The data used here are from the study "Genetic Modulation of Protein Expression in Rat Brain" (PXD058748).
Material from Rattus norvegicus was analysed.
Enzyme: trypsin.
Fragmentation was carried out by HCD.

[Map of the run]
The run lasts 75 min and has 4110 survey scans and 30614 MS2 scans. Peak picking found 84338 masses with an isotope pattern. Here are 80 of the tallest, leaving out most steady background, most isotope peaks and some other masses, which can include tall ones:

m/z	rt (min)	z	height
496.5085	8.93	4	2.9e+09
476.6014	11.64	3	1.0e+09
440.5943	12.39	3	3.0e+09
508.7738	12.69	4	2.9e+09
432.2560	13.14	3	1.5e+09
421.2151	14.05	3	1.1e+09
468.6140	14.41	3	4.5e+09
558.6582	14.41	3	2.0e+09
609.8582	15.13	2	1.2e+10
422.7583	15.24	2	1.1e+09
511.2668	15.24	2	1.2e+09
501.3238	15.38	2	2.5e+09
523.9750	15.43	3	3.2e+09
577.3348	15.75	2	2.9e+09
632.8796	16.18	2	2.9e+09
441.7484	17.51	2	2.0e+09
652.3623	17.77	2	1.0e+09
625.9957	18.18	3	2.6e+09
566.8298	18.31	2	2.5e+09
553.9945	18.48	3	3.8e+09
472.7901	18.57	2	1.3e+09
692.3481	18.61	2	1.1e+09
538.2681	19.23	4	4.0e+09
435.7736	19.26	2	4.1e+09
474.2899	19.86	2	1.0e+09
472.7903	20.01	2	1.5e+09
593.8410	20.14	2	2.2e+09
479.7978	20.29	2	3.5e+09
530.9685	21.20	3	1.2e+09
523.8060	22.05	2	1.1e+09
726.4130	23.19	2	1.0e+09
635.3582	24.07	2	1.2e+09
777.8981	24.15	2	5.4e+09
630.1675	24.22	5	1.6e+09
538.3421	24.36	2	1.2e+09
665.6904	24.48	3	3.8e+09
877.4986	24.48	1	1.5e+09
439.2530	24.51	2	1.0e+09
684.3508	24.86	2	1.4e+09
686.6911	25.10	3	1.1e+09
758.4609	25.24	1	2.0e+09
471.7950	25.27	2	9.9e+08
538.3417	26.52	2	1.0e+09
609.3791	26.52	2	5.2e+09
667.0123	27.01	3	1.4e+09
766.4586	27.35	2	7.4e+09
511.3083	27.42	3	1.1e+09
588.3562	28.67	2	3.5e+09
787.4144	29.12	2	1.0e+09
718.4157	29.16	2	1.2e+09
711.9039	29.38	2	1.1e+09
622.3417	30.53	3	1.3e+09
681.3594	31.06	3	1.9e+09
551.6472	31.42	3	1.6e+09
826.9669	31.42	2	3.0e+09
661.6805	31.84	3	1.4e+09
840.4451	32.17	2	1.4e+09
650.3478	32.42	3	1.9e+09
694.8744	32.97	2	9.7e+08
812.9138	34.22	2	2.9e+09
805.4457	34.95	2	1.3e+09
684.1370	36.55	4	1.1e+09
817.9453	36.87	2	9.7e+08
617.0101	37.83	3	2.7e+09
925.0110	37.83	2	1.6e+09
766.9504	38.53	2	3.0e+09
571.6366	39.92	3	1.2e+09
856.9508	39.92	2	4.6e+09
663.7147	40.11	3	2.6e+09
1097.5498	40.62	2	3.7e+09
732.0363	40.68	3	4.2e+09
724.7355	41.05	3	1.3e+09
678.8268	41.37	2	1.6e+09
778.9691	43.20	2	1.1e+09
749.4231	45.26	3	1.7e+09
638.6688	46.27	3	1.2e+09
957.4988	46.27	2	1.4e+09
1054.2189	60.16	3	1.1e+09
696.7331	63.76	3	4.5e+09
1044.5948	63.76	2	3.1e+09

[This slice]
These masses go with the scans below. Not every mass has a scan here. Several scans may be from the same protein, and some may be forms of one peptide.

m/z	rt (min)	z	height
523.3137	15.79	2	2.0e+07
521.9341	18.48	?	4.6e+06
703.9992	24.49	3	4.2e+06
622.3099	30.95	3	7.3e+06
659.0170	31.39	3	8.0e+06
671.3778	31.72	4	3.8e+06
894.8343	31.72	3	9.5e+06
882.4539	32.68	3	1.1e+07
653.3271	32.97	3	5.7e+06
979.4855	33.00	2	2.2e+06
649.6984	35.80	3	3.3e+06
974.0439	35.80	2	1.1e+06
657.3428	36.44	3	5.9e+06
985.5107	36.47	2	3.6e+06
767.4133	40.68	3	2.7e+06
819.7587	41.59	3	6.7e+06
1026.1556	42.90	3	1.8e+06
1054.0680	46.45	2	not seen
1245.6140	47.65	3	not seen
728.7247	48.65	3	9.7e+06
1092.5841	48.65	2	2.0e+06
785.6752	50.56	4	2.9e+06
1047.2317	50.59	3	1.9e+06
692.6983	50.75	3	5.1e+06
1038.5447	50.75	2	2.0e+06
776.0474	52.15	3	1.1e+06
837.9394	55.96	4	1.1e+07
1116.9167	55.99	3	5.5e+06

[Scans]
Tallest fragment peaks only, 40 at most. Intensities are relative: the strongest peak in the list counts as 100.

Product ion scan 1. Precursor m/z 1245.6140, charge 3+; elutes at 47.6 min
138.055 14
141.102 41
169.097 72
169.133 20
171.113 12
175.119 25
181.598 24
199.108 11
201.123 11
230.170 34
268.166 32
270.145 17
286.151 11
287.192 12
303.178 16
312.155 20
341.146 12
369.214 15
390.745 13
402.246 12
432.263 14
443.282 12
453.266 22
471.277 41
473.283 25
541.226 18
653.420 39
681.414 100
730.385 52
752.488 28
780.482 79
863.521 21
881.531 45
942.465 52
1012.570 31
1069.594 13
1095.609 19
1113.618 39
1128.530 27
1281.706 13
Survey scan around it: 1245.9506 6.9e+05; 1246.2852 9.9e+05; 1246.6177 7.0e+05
Fragment annotation: 175.119: y1 +R | 303.178: y2 +Q | 402.246: y3 +V | 473.283: y4 +A | 730.385: y6 +QE | 942.465: y8 +PD | 1128.530: y10 +GE | 287.192: b1 +[TMT6plex]-G | 471.277: b3 +PS | 681.414: b5 +PL | 780.482: b6 +V | 881.531: b7 +T | 1012.570: b8 +M | 1113.618: b9 +T | 1281.706: b11 +PA | 286.151: y2-NH3 | 453.266: b3-H2O | 863.521: b7-H2O | 1095.609: b9-H2O | 443.282: a3 | 653.420: a5 | 752.488: a6 | 141.102: int. PA-CO | 169.097: int. PA | 171.113: int. AV | 199.108: int. TP | 201.123: int. VT | 268.166: int. PAV | 270.145: int. TPA | 312.155: int. PVD | 341.146: int. PDQ | 369.214: int. TPAV | 541.226: int. PDQEA | 230.170: intact tag
Best hit: [TMT6plex]-GPSPLVTMTPAVPAVTPVDEESSDGEPDQEAVQR - strong

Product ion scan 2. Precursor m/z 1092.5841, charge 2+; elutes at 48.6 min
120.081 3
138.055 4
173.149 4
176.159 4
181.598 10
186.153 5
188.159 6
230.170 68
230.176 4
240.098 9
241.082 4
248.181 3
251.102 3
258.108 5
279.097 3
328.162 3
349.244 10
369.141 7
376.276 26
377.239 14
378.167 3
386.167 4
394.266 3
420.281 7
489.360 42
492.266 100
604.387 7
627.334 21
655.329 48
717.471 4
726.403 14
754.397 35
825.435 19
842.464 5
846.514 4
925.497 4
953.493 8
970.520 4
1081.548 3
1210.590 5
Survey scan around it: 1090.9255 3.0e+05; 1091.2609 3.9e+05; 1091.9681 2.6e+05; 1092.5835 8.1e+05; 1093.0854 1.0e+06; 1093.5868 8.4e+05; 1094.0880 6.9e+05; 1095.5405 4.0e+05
Fragment annotation: 376.276: y1 +K[TMT6plex] | 489.360: y2 +I | 604.387: y3 +D | 717.471: y4 +L | 846.514: y5 +E | 377.239: b1 +[TMT6plex]-F | 492.266: b2 +D | 655.329: b3 +Y | 754.397: b4 +V | 825.435: b5 +A | 953.493: b6 +Q | 1081.548: b7 +Q | 1210.590: b8 +E | 349.244: a1 | 627.334: a3 | 726.403: a4 | 925.497: a6 | 240.098: int. QE-H2O | 251.102: int. DY-CO | 258.108: int. QE | 279.097: int. DY | 328.162: int. AQQ | 378.167: int. DYV | 386.167: int. QQE | 120.081: F immonium | 230.170: intact tag
Best hit: [TMT6plex]-FDYVAQQEQELDIK[TMT6plex] - very strong

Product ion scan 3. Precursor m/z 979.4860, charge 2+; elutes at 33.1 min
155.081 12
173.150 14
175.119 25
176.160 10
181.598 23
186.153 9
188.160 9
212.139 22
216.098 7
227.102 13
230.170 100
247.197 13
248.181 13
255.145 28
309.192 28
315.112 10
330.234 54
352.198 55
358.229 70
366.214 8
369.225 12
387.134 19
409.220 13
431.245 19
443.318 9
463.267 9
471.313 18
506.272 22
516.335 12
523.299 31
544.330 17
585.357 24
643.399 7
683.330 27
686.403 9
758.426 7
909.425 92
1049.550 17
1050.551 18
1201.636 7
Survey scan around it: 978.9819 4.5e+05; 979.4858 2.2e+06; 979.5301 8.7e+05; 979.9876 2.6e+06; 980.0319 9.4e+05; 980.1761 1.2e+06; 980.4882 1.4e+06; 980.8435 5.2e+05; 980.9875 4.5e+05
Fragment annotation: 175.119: y1 +R | 369.225: y3 +PP | 523.299: y5 +PG | 683.330: y6 +C[Carbamidomethyl] | 909.425: y8 +PE | 358.229: b1 +[TMT6plex]-Q | 471.313: b2 +L | 585.357: b3 +N | 686.403: b4 +T | 1049.550: b7 +TFD | 255.145: y2-NH3 | 352.198: y3-NH3 | 409.220: y4-NH3 | 506.272: y5-NH3 | 330.234: a1 | 443.318: a2 | 155.081: int. PG | 216.098: int. NT | 227.102: int. PE | 315.112: int. C[Carbamidomethyl]PG | 387.134: int. PEC[Carbamidomethyl] | 230.170: intact tag | 1050.551: b7 iso1
Best hit: [TMT6plex]-QLNTTFDPEC[Carbamidomethyl]PGPPR - very strong

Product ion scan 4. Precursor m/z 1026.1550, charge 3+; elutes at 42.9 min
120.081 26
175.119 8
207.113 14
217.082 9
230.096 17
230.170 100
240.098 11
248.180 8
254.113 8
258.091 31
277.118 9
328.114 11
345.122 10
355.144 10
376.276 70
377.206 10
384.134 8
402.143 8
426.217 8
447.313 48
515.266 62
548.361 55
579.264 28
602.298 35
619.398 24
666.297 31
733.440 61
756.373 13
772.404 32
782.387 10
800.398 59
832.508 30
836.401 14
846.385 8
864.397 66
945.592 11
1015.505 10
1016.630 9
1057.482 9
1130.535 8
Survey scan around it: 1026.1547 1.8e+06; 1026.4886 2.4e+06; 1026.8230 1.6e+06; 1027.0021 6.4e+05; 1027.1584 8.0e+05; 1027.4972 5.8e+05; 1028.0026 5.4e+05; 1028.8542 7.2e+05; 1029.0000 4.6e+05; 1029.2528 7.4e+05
Fragment annotation: 376.276: y1 +K[TMT6plex] | 447.313: y2 +A | 548.361: y3 +T | 619.398: y4 +A | 733.440: y5 +N | 832.508: y6 +V | 945.592: y7 +L | 1016.630: y8 +A | 377.206: b1 +[TMT6plex]-M[Oxidation] | 579.264: b3 +SD | 666.297: b4 +S | 864.397: b6 +PT | 515.266: b3-CH4SO | 602.298: b4-CH4SO | 800.398: b6-CH4SO | 846.385: b6-H2O | 1057.482: b8-CH4SO | 836.401: a6 | 217.082: int. DT | 230.096: int. PC[Carbamidomethyl]-CO | 258.091: int. PC[Carbamidomethyl] | 277.118: int. FE | 345.122: int. PC[Carbamidomethyl]S | 402.143: int. PC[Carbamidomethyl]SG | 120.081: F immonium | 230.170: intact tag
Best hit: [TMT6plex]-M[Oxidation]SDSPTPC[Carbamidomethyl]SGSSFEDTEALVNATAK[TMT6plex] - very strong

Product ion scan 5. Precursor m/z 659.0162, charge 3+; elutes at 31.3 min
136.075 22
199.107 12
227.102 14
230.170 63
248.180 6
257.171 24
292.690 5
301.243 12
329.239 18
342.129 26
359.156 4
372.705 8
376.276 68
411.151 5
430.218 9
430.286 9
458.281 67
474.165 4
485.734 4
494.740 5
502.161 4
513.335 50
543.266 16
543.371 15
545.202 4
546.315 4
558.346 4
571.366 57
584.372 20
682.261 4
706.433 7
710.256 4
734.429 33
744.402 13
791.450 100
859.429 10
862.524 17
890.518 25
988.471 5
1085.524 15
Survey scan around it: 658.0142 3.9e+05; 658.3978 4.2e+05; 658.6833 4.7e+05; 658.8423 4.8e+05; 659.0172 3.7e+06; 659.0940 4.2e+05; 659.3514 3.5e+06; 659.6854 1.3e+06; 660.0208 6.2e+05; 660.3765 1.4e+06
Fragment annotation: 376.276: y1 +K[TMT6plex] | 513.335: y2 +H | 257.171: y2^2 | 584.372: y3 +A | 292.690: y3^2 | 744.402: y4 +C[Carbamidomethyl] | 372.705: y4^2 | 859.429: y5 +D | 430.218: y5^2 | 988.471: y6 +E | 494.740: y6^2 | 1085.524: y7 +P | 543.266: y7^2 | 329.239: b1 +[TMT6plex]-V | 458.281: b2 +E | 571.366: b3 +I | 734.429: b4 +Y | 791.450: b5 +G | 890.518: b6 +V | 485.734: y6-H2O^2 | 301.243: a1 | 430.286: a2 | 543.371: a3 | 706.433: a4 | 862.524: a6 | 199.107: int. PE-CO | 227.102: int. PE | 342.129: int. PED | 502.161: int. PEDC[Carbamidomethyl] | 710.256: int. PEDC[Carbamidomethyl]AH | 136.075: Y immonium | 230.170: intact tag
Best hit: [TMT6plex]-VEIYGVPEDC[Carbamidomethyl]AHK[TMT6plex] - very strong

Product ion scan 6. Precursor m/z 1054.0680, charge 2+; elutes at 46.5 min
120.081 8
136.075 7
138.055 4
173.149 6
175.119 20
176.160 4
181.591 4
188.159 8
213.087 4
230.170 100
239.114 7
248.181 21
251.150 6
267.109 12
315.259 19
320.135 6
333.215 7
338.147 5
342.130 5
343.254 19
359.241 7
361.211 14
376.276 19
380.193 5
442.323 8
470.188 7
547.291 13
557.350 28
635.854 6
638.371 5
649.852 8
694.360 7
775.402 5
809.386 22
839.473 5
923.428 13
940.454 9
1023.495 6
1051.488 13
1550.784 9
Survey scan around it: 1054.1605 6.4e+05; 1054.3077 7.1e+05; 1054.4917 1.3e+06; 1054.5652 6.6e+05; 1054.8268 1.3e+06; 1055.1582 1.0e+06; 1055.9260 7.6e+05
Fragment annotation: 175.119: y1 +R | 359.241: y3 +AL | 839.473: y7 | 1550.784: y13 | 343.254: b1 +[TMT6plex]-I | 442.323: b2 +V | 557.350: b3 +D | 315.259: a1 | 320.135: int. HEA-H2O | 338.147: int. HEA | 342.130: int. PDE | 380.193: int. LHE | 470.188: int. PDEQ | 230.170: intact tag
Best hit: [TMT6plex]-IVDPDEQLETLHEALR - strong

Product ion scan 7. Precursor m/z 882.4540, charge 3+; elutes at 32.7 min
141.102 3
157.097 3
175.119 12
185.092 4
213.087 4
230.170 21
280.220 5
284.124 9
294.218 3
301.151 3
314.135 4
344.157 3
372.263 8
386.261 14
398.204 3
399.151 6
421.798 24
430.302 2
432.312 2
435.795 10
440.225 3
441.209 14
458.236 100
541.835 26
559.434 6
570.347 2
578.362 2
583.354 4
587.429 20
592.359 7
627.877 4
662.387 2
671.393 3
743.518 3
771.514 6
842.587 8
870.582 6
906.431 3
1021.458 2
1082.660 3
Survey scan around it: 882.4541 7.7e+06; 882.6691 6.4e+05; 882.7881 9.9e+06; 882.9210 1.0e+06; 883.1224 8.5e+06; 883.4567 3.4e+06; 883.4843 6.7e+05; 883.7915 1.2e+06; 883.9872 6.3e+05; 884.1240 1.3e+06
Fragment annotation: 175.119: y1 +R | 458.236: y4 +PGE | 906.431: y8 | 1021.458: y9 +D | 587.429: b1 +[TMT6plex]-K[TMT6plex] | 294.218: b1^2 | 771.514: b3 +PS | 386.261: b3^2 | 870.582: b4 +V | 435.795: b4^2 | 1082.660: b6 +PD | 541.835: b6^2 | 592.359: b7^2 +T | 627.877: b8^2 +A | 671.393: b9^2 +S | 344.157: y3-NH3 | 440.225: y4-H2O | 441.209: y4-NH3 | 583.354: b7-H2O^2 | 662.387: b9-H2O^2 | 559.434: a1 | 743.518: a3 | 842.587: a4 | 157.097: int. PS-CO | 185.092: int. PS | 213.087: int. PD | 284.124: int. PAD | 314.135: int. PDT | 399.151: int. PADD | 230.170: intact tag
Best hit: [TMT6plex]-K[TMT6plex]PSVPDTASPADDSFVDPGER - very strong

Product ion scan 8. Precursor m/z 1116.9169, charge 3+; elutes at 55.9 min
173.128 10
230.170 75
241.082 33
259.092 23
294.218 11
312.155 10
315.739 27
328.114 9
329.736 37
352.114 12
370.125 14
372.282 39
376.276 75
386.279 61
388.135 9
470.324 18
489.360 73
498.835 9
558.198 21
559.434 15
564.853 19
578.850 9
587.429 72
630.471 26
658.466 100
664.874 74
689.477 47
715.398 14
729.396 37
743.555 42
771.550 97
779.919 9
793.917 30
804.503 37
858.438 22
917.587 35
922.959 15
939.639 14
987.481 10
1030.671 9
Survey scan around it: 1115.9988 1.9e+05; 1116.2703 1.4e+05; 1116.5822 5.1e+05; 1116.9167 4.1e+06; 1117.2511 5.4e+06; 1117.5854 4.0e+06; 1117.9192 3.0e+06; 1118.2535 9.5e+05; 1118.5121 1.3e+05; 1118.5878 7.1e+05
Fragment annotation: 376.276: y1 +K[TMT6plex] | 489.360: y2 +L | 689.477: y4 +TV | 804.503: y5 +D | 917.587: y6 +L | 1030.671: y7 +I | 587.429: b1 +[TMT6plex]-K[TMT6plex] | 294.218: b1^2 | 658.466: b2 +A | 329.736: b2^2 | 771.550: b3 +I | 386.279: b3^2 | 939.639: b5 +PA | 470.324: b5^2 | 498.835: b6^2 +G | 578.850: b7^2 +C[Carbamidomethyl] | 664.874: b9^2 +GD | 729.396: b10^2 +E | 793.917: b11^2 +E | 858.438: b12^2 +E | 922.959: b13^2 +E | 987.481: b14^2 +E | 559.434: a1 | 630.471: a2 | 743.555: a3 | 241.082: int. EE-H2O | 259.092: int. EE | 370.125: int. EEE-H2O | 388.135: int. EEE | 558.198: int. PAGC[Carbamidomethyl]GD | 230.170: intact tag
Best hit: [TMT6plex]-K[TMT6plex]AIPAGC[Carbamidomethyl]GDEEEEEEESILDTVLK[TMT6plex] - very strong

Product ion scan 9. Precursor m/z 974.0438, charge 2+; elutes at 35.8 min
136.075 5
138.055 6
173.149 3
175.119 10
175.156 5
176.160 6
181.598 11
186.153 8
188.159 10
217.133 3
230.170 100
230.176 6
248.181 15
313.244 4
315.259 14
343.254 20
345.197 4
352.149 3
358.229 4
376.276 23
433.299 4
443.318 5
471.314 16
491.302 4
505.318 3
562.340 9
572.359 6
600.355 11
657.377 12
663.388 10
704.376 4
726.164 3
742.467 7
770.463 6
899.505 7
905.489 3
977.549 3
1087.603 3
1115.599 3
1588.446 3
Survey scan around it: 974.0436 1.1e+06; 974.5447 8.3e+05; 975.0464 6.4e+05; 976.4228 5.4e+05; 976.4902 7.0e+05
Fragment annotation: 376.276: y1 +K[TMT6plex] | 505.318: y2 +E | 562.340: y3 +G | 663.388: y4 +T | 977.549: y8 | 343.254: b1 +[TMT6plex]-L | 471.314: b2 +Q | 600.355: b3 +E | 657.377: b4 +G | 770.463: b5 +L | 899.505: b6 +E | 315.259: a1 | 443.318: a2 | 572.359: a3 | 742.467: a5 | 230.170: intact tag
Best hit: [TMT6plex]-LQEGLEAGSAVTGEK[TMT6plex] - very strong

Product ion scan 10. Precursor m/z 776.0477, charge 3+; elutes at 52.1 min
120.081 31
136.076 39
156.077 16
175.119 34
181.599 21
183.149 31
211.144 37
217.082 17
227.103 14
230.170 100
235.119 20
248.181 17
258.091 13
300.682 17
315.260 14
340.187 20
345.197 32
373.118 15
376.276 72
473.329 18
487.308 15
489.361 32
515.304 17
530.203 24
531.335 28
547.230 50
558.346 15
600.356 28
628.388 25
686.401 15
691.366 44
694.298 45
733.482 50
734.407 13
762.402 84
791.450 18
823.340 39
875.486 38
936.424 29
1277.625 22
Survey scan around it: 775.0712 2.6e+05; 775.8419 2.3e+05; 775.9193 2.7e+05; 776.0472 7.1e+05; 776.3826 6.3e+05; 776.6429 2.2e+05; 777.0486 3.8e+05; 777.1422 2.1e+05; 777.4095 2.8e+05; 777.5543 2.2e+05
Fragment annotation: 175.119: y1 +R | 547.230: y4 +PC[Carbamidomethyl]D | 694.298: y5 +F | 823.340: y6 +E | 936.424: y7 +I | 531.335: b3 +[TMT6plex]-TTV | 691.366: b4 +C[Carbamidomethyl] | 762.402: b5 +A | 875.486: b6 +L | 1277.625: b10 | 217.082: y3-NH3^2 | 530.203: y4-NH3 | 734.407: a5 | 258.091: int. PC[Carbamidomethyl] | 373.118: int. PC[Carbamidomethyl]D | 120.081: F immonium | 230.170: intact tag
Best hit: [TMT6plex]-TTVC[Carbamidomethyl]ALSEADLIEFPC[Carbamidomethyl]DR - very strong

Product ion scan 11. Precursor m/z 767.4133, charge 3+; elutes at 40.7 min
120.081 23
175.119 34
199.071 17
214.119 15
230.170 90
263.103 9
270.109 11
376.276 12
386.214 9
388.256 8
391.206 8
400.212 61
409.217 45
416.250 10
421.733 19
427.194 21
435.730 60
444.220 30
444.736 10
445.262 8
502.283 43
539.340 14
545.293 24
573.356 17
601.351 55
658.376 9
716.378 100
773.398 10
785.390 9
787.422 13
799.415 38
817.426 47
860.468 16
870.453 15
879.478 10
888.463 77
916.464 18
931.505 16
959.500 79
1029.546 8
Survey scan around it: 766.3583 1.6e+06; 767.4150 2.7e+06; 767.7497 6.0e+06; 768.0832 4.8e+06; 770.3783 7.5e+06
Fragment annotation: 175.119: y1 +R | 444.220: y4 +PGD | 785.390: y7 +NQV | 416.250: b1 +[TMT6plex]-W | 545.293: b2 +E | 658.376: b3 +I | 787.422: b4 +E | 916.464: b5 +E | 1029.546: b6 +L | 879.478: b10^2 | 427.194: y4-NH3 | 388.256: a1 | 888.463: a5 | 230.170: intact tag
Best hit: [TMT6plex]-WEIEELK[TMT6plex]ENQVPGDR - very strong

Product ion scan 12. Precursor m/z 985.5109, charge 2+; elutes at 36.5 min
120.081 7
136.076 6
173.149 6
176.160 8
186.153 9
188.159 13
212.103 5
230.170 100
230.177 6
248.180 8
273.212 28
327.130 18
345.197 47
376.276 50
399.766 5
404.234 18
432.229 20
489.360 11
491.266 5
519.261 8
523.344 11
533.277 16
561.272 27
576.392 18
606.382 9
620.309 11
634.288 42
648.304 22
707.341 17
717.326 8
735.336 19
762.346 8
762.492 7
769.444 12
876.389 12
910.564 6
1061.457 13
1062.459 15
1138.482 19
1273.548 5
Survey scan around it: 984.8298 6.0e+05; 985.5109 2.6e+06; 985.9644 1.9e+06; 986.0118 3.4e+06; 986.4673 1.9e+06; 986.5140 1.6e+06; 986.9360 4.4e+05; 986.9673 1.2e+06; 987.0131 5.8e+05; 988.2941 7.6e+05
Fragment annotation: 376.276: y1 +K[TMT6plex] | 489.360: y2 +L | 576.392: y3 +S | 762.492: y5 +SV | 345.197: b1 +[TMT6plex]-D | 432.229: b2 +S | 561.272: b3 +E | 648.304: b4 +S | 735.336: b5 +S | 1061.457: b8 +PND | 717.326: b5-H2O | 404.234: a2 | 533.277: a3 | 620.309: a4 | 707.341: a5 | 212.103: int. PN | 327.130: int. PND | 120.081: F immonium | 230.170: intact tag | 1062.459: b8 iso1
Best hit: [TMT6plex]-DSESSPNDFSVSLK[TMT6plex] - very strong

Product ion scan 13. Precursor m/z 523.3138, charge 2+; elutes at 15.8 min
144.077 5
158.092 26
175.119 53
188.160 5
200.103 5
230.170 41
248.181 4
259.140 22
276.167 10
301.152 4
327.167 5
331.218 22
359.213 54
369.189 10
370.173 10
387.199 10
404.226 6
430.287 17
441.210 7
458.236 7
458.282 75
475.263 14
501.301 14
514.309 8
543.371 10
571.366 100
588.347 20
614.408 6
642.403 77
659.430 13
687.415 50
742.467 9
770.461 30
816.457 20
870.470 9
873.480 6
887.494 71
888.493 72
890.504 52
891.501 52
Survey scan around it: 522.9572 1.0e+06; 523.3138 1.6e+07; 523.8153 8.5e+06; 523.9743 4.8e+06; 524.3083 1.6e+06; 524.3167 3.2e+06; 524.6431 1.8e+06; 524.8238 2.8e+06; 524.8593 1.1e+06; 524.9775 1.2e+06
Fragment annotation: 175.119: y1 +R | 276.167: y2 +T | 404.226: y3 +Q | 475.263: y4 +A | 588.347: y5 +L | 687.415: y6 +V | 359.213: b1 +[TMT6plex]-E | 458.282: b2 +V | 571.366: b3 +L | 642.403: b4 +A | 770.461: b5 +Q | 158.092: y1-NH3 | 259.140: y2-NH3 | 387.199: y3-NH3 | 458.236: y4-NH3 | 331.218: a1 | 430.287: a2 | 543.371: a3 | 614.408: a4 | 742.467: a5 | 514.309: p-H2O^2 | 200.103: int. AQ | 301.152: int. AQT | 230.170: intact tag
Best hit: [TMT6plex]-EVLAQTR - very strong

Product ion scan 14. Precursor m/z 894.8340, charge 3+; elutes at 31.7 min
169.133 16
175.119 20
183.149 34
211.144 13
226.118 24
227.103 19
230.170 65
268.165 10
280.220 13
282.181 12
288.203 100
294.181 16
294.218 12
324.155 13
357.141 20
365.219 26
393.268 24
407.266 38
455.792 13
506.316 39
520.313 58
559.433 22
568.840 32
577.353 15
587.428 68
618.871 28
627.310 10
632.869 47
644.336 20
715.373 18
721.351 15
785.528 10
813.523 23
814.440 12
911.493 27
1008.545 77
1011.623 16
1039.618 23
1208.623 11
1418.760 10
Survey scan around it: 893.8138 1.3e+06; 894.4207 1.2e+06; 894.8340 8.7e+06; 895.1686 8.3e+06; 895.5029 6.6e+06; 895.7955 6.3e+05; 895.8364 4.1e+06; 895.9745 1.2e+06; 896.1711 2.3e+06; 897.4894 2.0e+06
Fragment annotation: 175.119: y1 +R | 288.203: y2 +L | 644.336: y6 | 715.373: y7 +A | 814.440: y8 +V | 911.493: y9 +P | 1008.545: y10 +P | 1208.623: y12 +AE | 1418.760: y14 +PI | 587.428: b1 +[TMT6plex]-K[TMT6plex] | 294.218: b1^2 | 813.523: b3 +PE | 407.266: b3^2 | 455.792: b4^2 +P | 1039.618: b5 +E | 520.313: b5^2 | 568.840: b6^2 +P | 632.869: b7^2 +Q | 627.310: y6-NH3 | 559.433: a1 | 785.528: a3 | 1011.623: a5 | 183.149: int. PI-CO | 211.144: int. PI | 226.118: int. PQ | 227.103: int. PE | 268.165: int. PVA | 282.181: int. PIA | 294.181: int. PPV | 324.155: int. PEP | 357.141: int. PSGD | 365.219: int. PPVA | 230.170: intact tag
Best hit: [TMT6plex]-K[TMT6plex]PEPEPQPIAEPPVAPSGDLR - very strong

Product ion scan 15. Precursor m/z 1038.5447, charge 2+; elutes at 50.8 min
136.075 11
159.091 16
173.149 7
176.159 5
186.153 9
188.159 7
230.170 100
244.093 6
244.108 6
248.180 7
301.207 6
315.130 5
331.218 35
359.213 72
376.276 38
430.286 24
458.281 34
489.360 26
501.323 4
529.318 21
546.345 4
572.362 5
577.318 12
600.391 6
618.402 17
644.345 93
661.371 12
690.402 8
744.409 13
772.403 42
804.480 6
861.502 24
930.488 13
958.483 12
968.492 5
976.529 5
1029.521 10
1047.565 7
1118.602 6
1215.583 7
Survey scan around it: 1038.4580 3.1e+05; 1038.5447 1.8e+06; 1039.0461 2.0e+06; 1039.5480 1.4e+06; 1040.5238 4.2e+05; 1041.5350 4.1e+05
Fragment annotation: 376.276: y1 +K[TMT6plex] | 489.360: y2 +L | 618.402: y3 +E | 804.480: y4 +W | 861.502: y5 +G | 976.529: y6 +D | 1047.565: y7 +A | 1118.602: y8 +A | 359.213: b1 +[TMT6plex]-E | 458.281: b2 +V | 529.318: b3 +A | 644.345: b4 +D | 772.403: b5 +Q | 958.483: b6 +W | 1029.521: b7 +A | 1215.583: b9 +AD | 600.391: y3-H2O | 331.218: a1 | 430.286: a2 | 501.323: a3 | 744.409: a5 | 930.488: a6 | 244.093: int. DQ | 244.108: int. GW | 315.130: int. ADQ | 159.091: W immonium | 230.170: intact tag
Best hit: [TMT6plex]-EVADQWAADGWELK[TMT6plex] - very strong

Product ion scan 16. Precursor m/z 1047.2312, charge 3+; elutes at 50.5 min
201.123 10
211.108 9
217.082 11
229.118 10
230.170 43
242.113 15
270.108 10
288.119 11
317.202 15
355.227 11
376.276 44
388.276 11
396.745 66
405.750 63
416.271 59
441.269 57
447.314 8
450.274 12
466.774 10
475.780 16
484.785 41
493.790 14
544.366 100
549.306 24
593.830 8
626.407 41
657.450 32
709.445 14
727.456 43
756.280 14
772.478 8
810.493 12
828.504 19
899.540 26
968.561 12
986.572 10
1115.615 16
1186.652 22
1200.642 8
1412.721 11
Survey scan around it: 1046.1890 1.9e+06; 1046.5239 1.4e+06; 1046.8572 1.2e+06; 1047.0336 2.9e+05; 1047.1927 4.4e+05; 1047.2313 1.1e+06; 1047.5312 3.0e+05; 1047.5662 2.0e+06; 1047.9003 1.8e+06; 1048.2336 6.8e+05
Fragment annotation: 376.276: y1 +K[TMT6plex] | 447.314: y2 +A | 544.366: y3 +P | 657.450: y4 +L | 772.478: y5 +D | 1200.642: y10 | 1412.721: y12 +PD | 317.202: b1 +[TMT6plex]-S | 416.271: b2 +V | 626.407: b4 +PL | 727.456: b5 +T | 828.504: b6 +T | 899.540: b7 +A | 986.572: b8 +S | 1115.615: b9 +E | 1186.652: b10 +A | 709.445: b5-H2O | 810.493: b6-H2O | 968.561: b8-H2O | 388.276: a2 | 201.123: int. VT | 211.108: int. VE-H2O | 217.082: int. SE | 229.118: int. VE | 270.108: int. PDG | 288.119: int. ASE | 230.170: intact tag
Best hit: [TMT6plex]-SVPLTTASEAVEVTLPDGGGQEDLPAK[TMT6plex] - very strong

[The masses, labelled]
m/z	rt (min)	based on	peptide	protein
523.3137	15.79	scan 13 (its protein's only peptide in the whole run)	[TMT6plex]-EVLAQTR	P4htm (rests on one peptide)
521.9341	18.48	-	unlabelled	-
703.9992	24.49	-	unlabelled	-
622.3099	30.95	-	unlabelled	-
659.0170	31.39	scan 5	[TMT6plex]-VEIYGVPEDC[Carbamidomethyl]AHK[TMT6plex]	Plcd3
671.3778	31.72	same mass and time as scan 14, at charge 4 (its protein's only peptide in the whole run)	[TMT6plex]-K[TMT6plex]PEPEPQPIAEPPVAPSGDLR	Tbc1d22a (rests on one peptide)
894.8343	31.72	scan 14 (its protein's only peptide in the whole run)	[TMT6plex]-K[TMT6plex]PEPEPQPIAEPPVAPSGDLR	Tbc1d22a (rests on one peptide)
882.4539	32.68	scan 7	[TMT6plex]-K[TMT6plex]PSVPDTASPADDSFVDPGER	Nck1
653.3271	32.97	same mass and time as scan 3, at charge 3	[TMT6plex]-QLNTTFDPEC[Carbamidomethyl]PGPPR	Plcd3
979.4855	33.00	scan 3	[TMT6plex]-QLNTTFDPEC[Carbamidomethyl]PGPPR	Plcd3
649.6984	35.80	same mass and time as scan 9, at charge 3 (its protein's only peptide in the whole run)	[TMT6plex]-LQEGLEAGSAVTGEK[TMT6plex]	Med24 (rests on one peptide)
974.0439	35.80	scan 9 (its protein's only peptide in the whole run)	[TMT6plex]-LQEGLEAGSAVTGEK[TMT6plex]	Med24 (rests on one peptide)
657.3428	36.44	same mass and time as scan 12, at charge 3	[TMT6plex]-DSESSPNDFSVSLK[TMT6plex]	Nck1
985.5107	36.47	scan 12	[TMT6plex]-DSESSPNDFSVSLK[TMT6plex]	Nck1
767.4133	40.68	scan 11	[TMT6plex]-WEIEELK[TMT6plex]ENQVPGDR	Clgn
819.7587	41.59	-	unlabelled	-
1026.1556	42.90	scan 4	[TMT6plex]-M[Oxidation]SDSPTPC[Carbamidomethyl]SGSSFEDTEALVNATAK[TMT6plex]	Tacc2
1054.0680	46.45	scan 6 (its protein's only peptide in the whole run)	[TMT6plex]-IVDPDEQLETLHEALR	Chn3 (rests on one peptide)
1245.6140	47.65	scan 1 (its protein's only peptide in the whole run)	[TMT6plex]-GPSPLVTMTPAVPAVTPVDEESSDGEPDQEAVQR	Sik3 (rests on one peptide)
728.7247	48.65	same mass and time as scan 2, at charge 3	[TMT6plex]-FDYVAQQEQELDIK[TMT6plex]	Nck1
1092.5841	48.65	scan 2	[TMT6plex]-FDYVAQQEQELDIK[TMT6plex]	Nck1
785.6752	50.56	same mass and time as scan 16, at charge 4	[TMT6plex]-SVPLTTASEAVEVTLPDGGGQEDLPAK[TMT6plex]	Tacc2
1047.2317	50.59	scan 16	[TMT6plex]-SVPLTTASEAVEVTLPDGGGQEDLPAK[TMT6plex]	Tacc2
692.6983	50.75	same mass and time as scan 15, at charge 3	[TMT6plex]-EVADQWAADGWELK[TMT6plex]	Clgn
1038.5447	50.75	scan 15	[TMT6plex]-EVADQWAADGWELK[TMT6plex]	Clgn
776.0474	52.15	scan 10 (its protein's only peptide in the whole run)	[TMT6plex]-TTVC[Carbamidomethyl]ALSEADLIEFPC[Carbamidomethyl]DR	Tril (rests on one peptide)
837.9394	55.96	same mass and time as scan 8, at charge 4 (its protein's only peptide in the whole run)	[TMT6plex]-K[TMT6plex]AIPAGC[Carbamidomethyl]GDEEEEEEESILDTVLK[TMT6plex]	Cplx2 (rests on one peptide)
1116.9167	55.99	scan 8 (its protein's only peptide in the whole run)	[TMT6plex]-K[TMT6plex]AIPAGC[Carbamidomethyl]GDEEEEEEESILDTVLK[TMT6plex]	Cplx2 (rests on one peptide)

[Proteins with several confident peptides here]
- Scans 2, 7 and 12: 3 peptides of Cytoplasmic protein (Nck1, A0A9K3Y859). These scans cover residues 11-24, 83-103 and 309-322 of its 377 residues.
- Scans 3 and 5: 2 peptides of Phosphoinositide phospholipase C (Plcd3, A0ABK0LMR7). These scans cover residues 641-655 and 686-698 of its 785 residues.
- Scans 4 and 16: 2 peptides of Transforming, acidic coiled-coil containing protein 2 (Tacc2, A0A0G2K598). These scans cover residues 2132-2158 and 2492-2516 of its 2874 residues.
- Scans 11 and 15: 2 peptides of Calmegin (Clgn, D3ZFS2). These scans cover residues 95-109 and 434-447 of its 612 residues.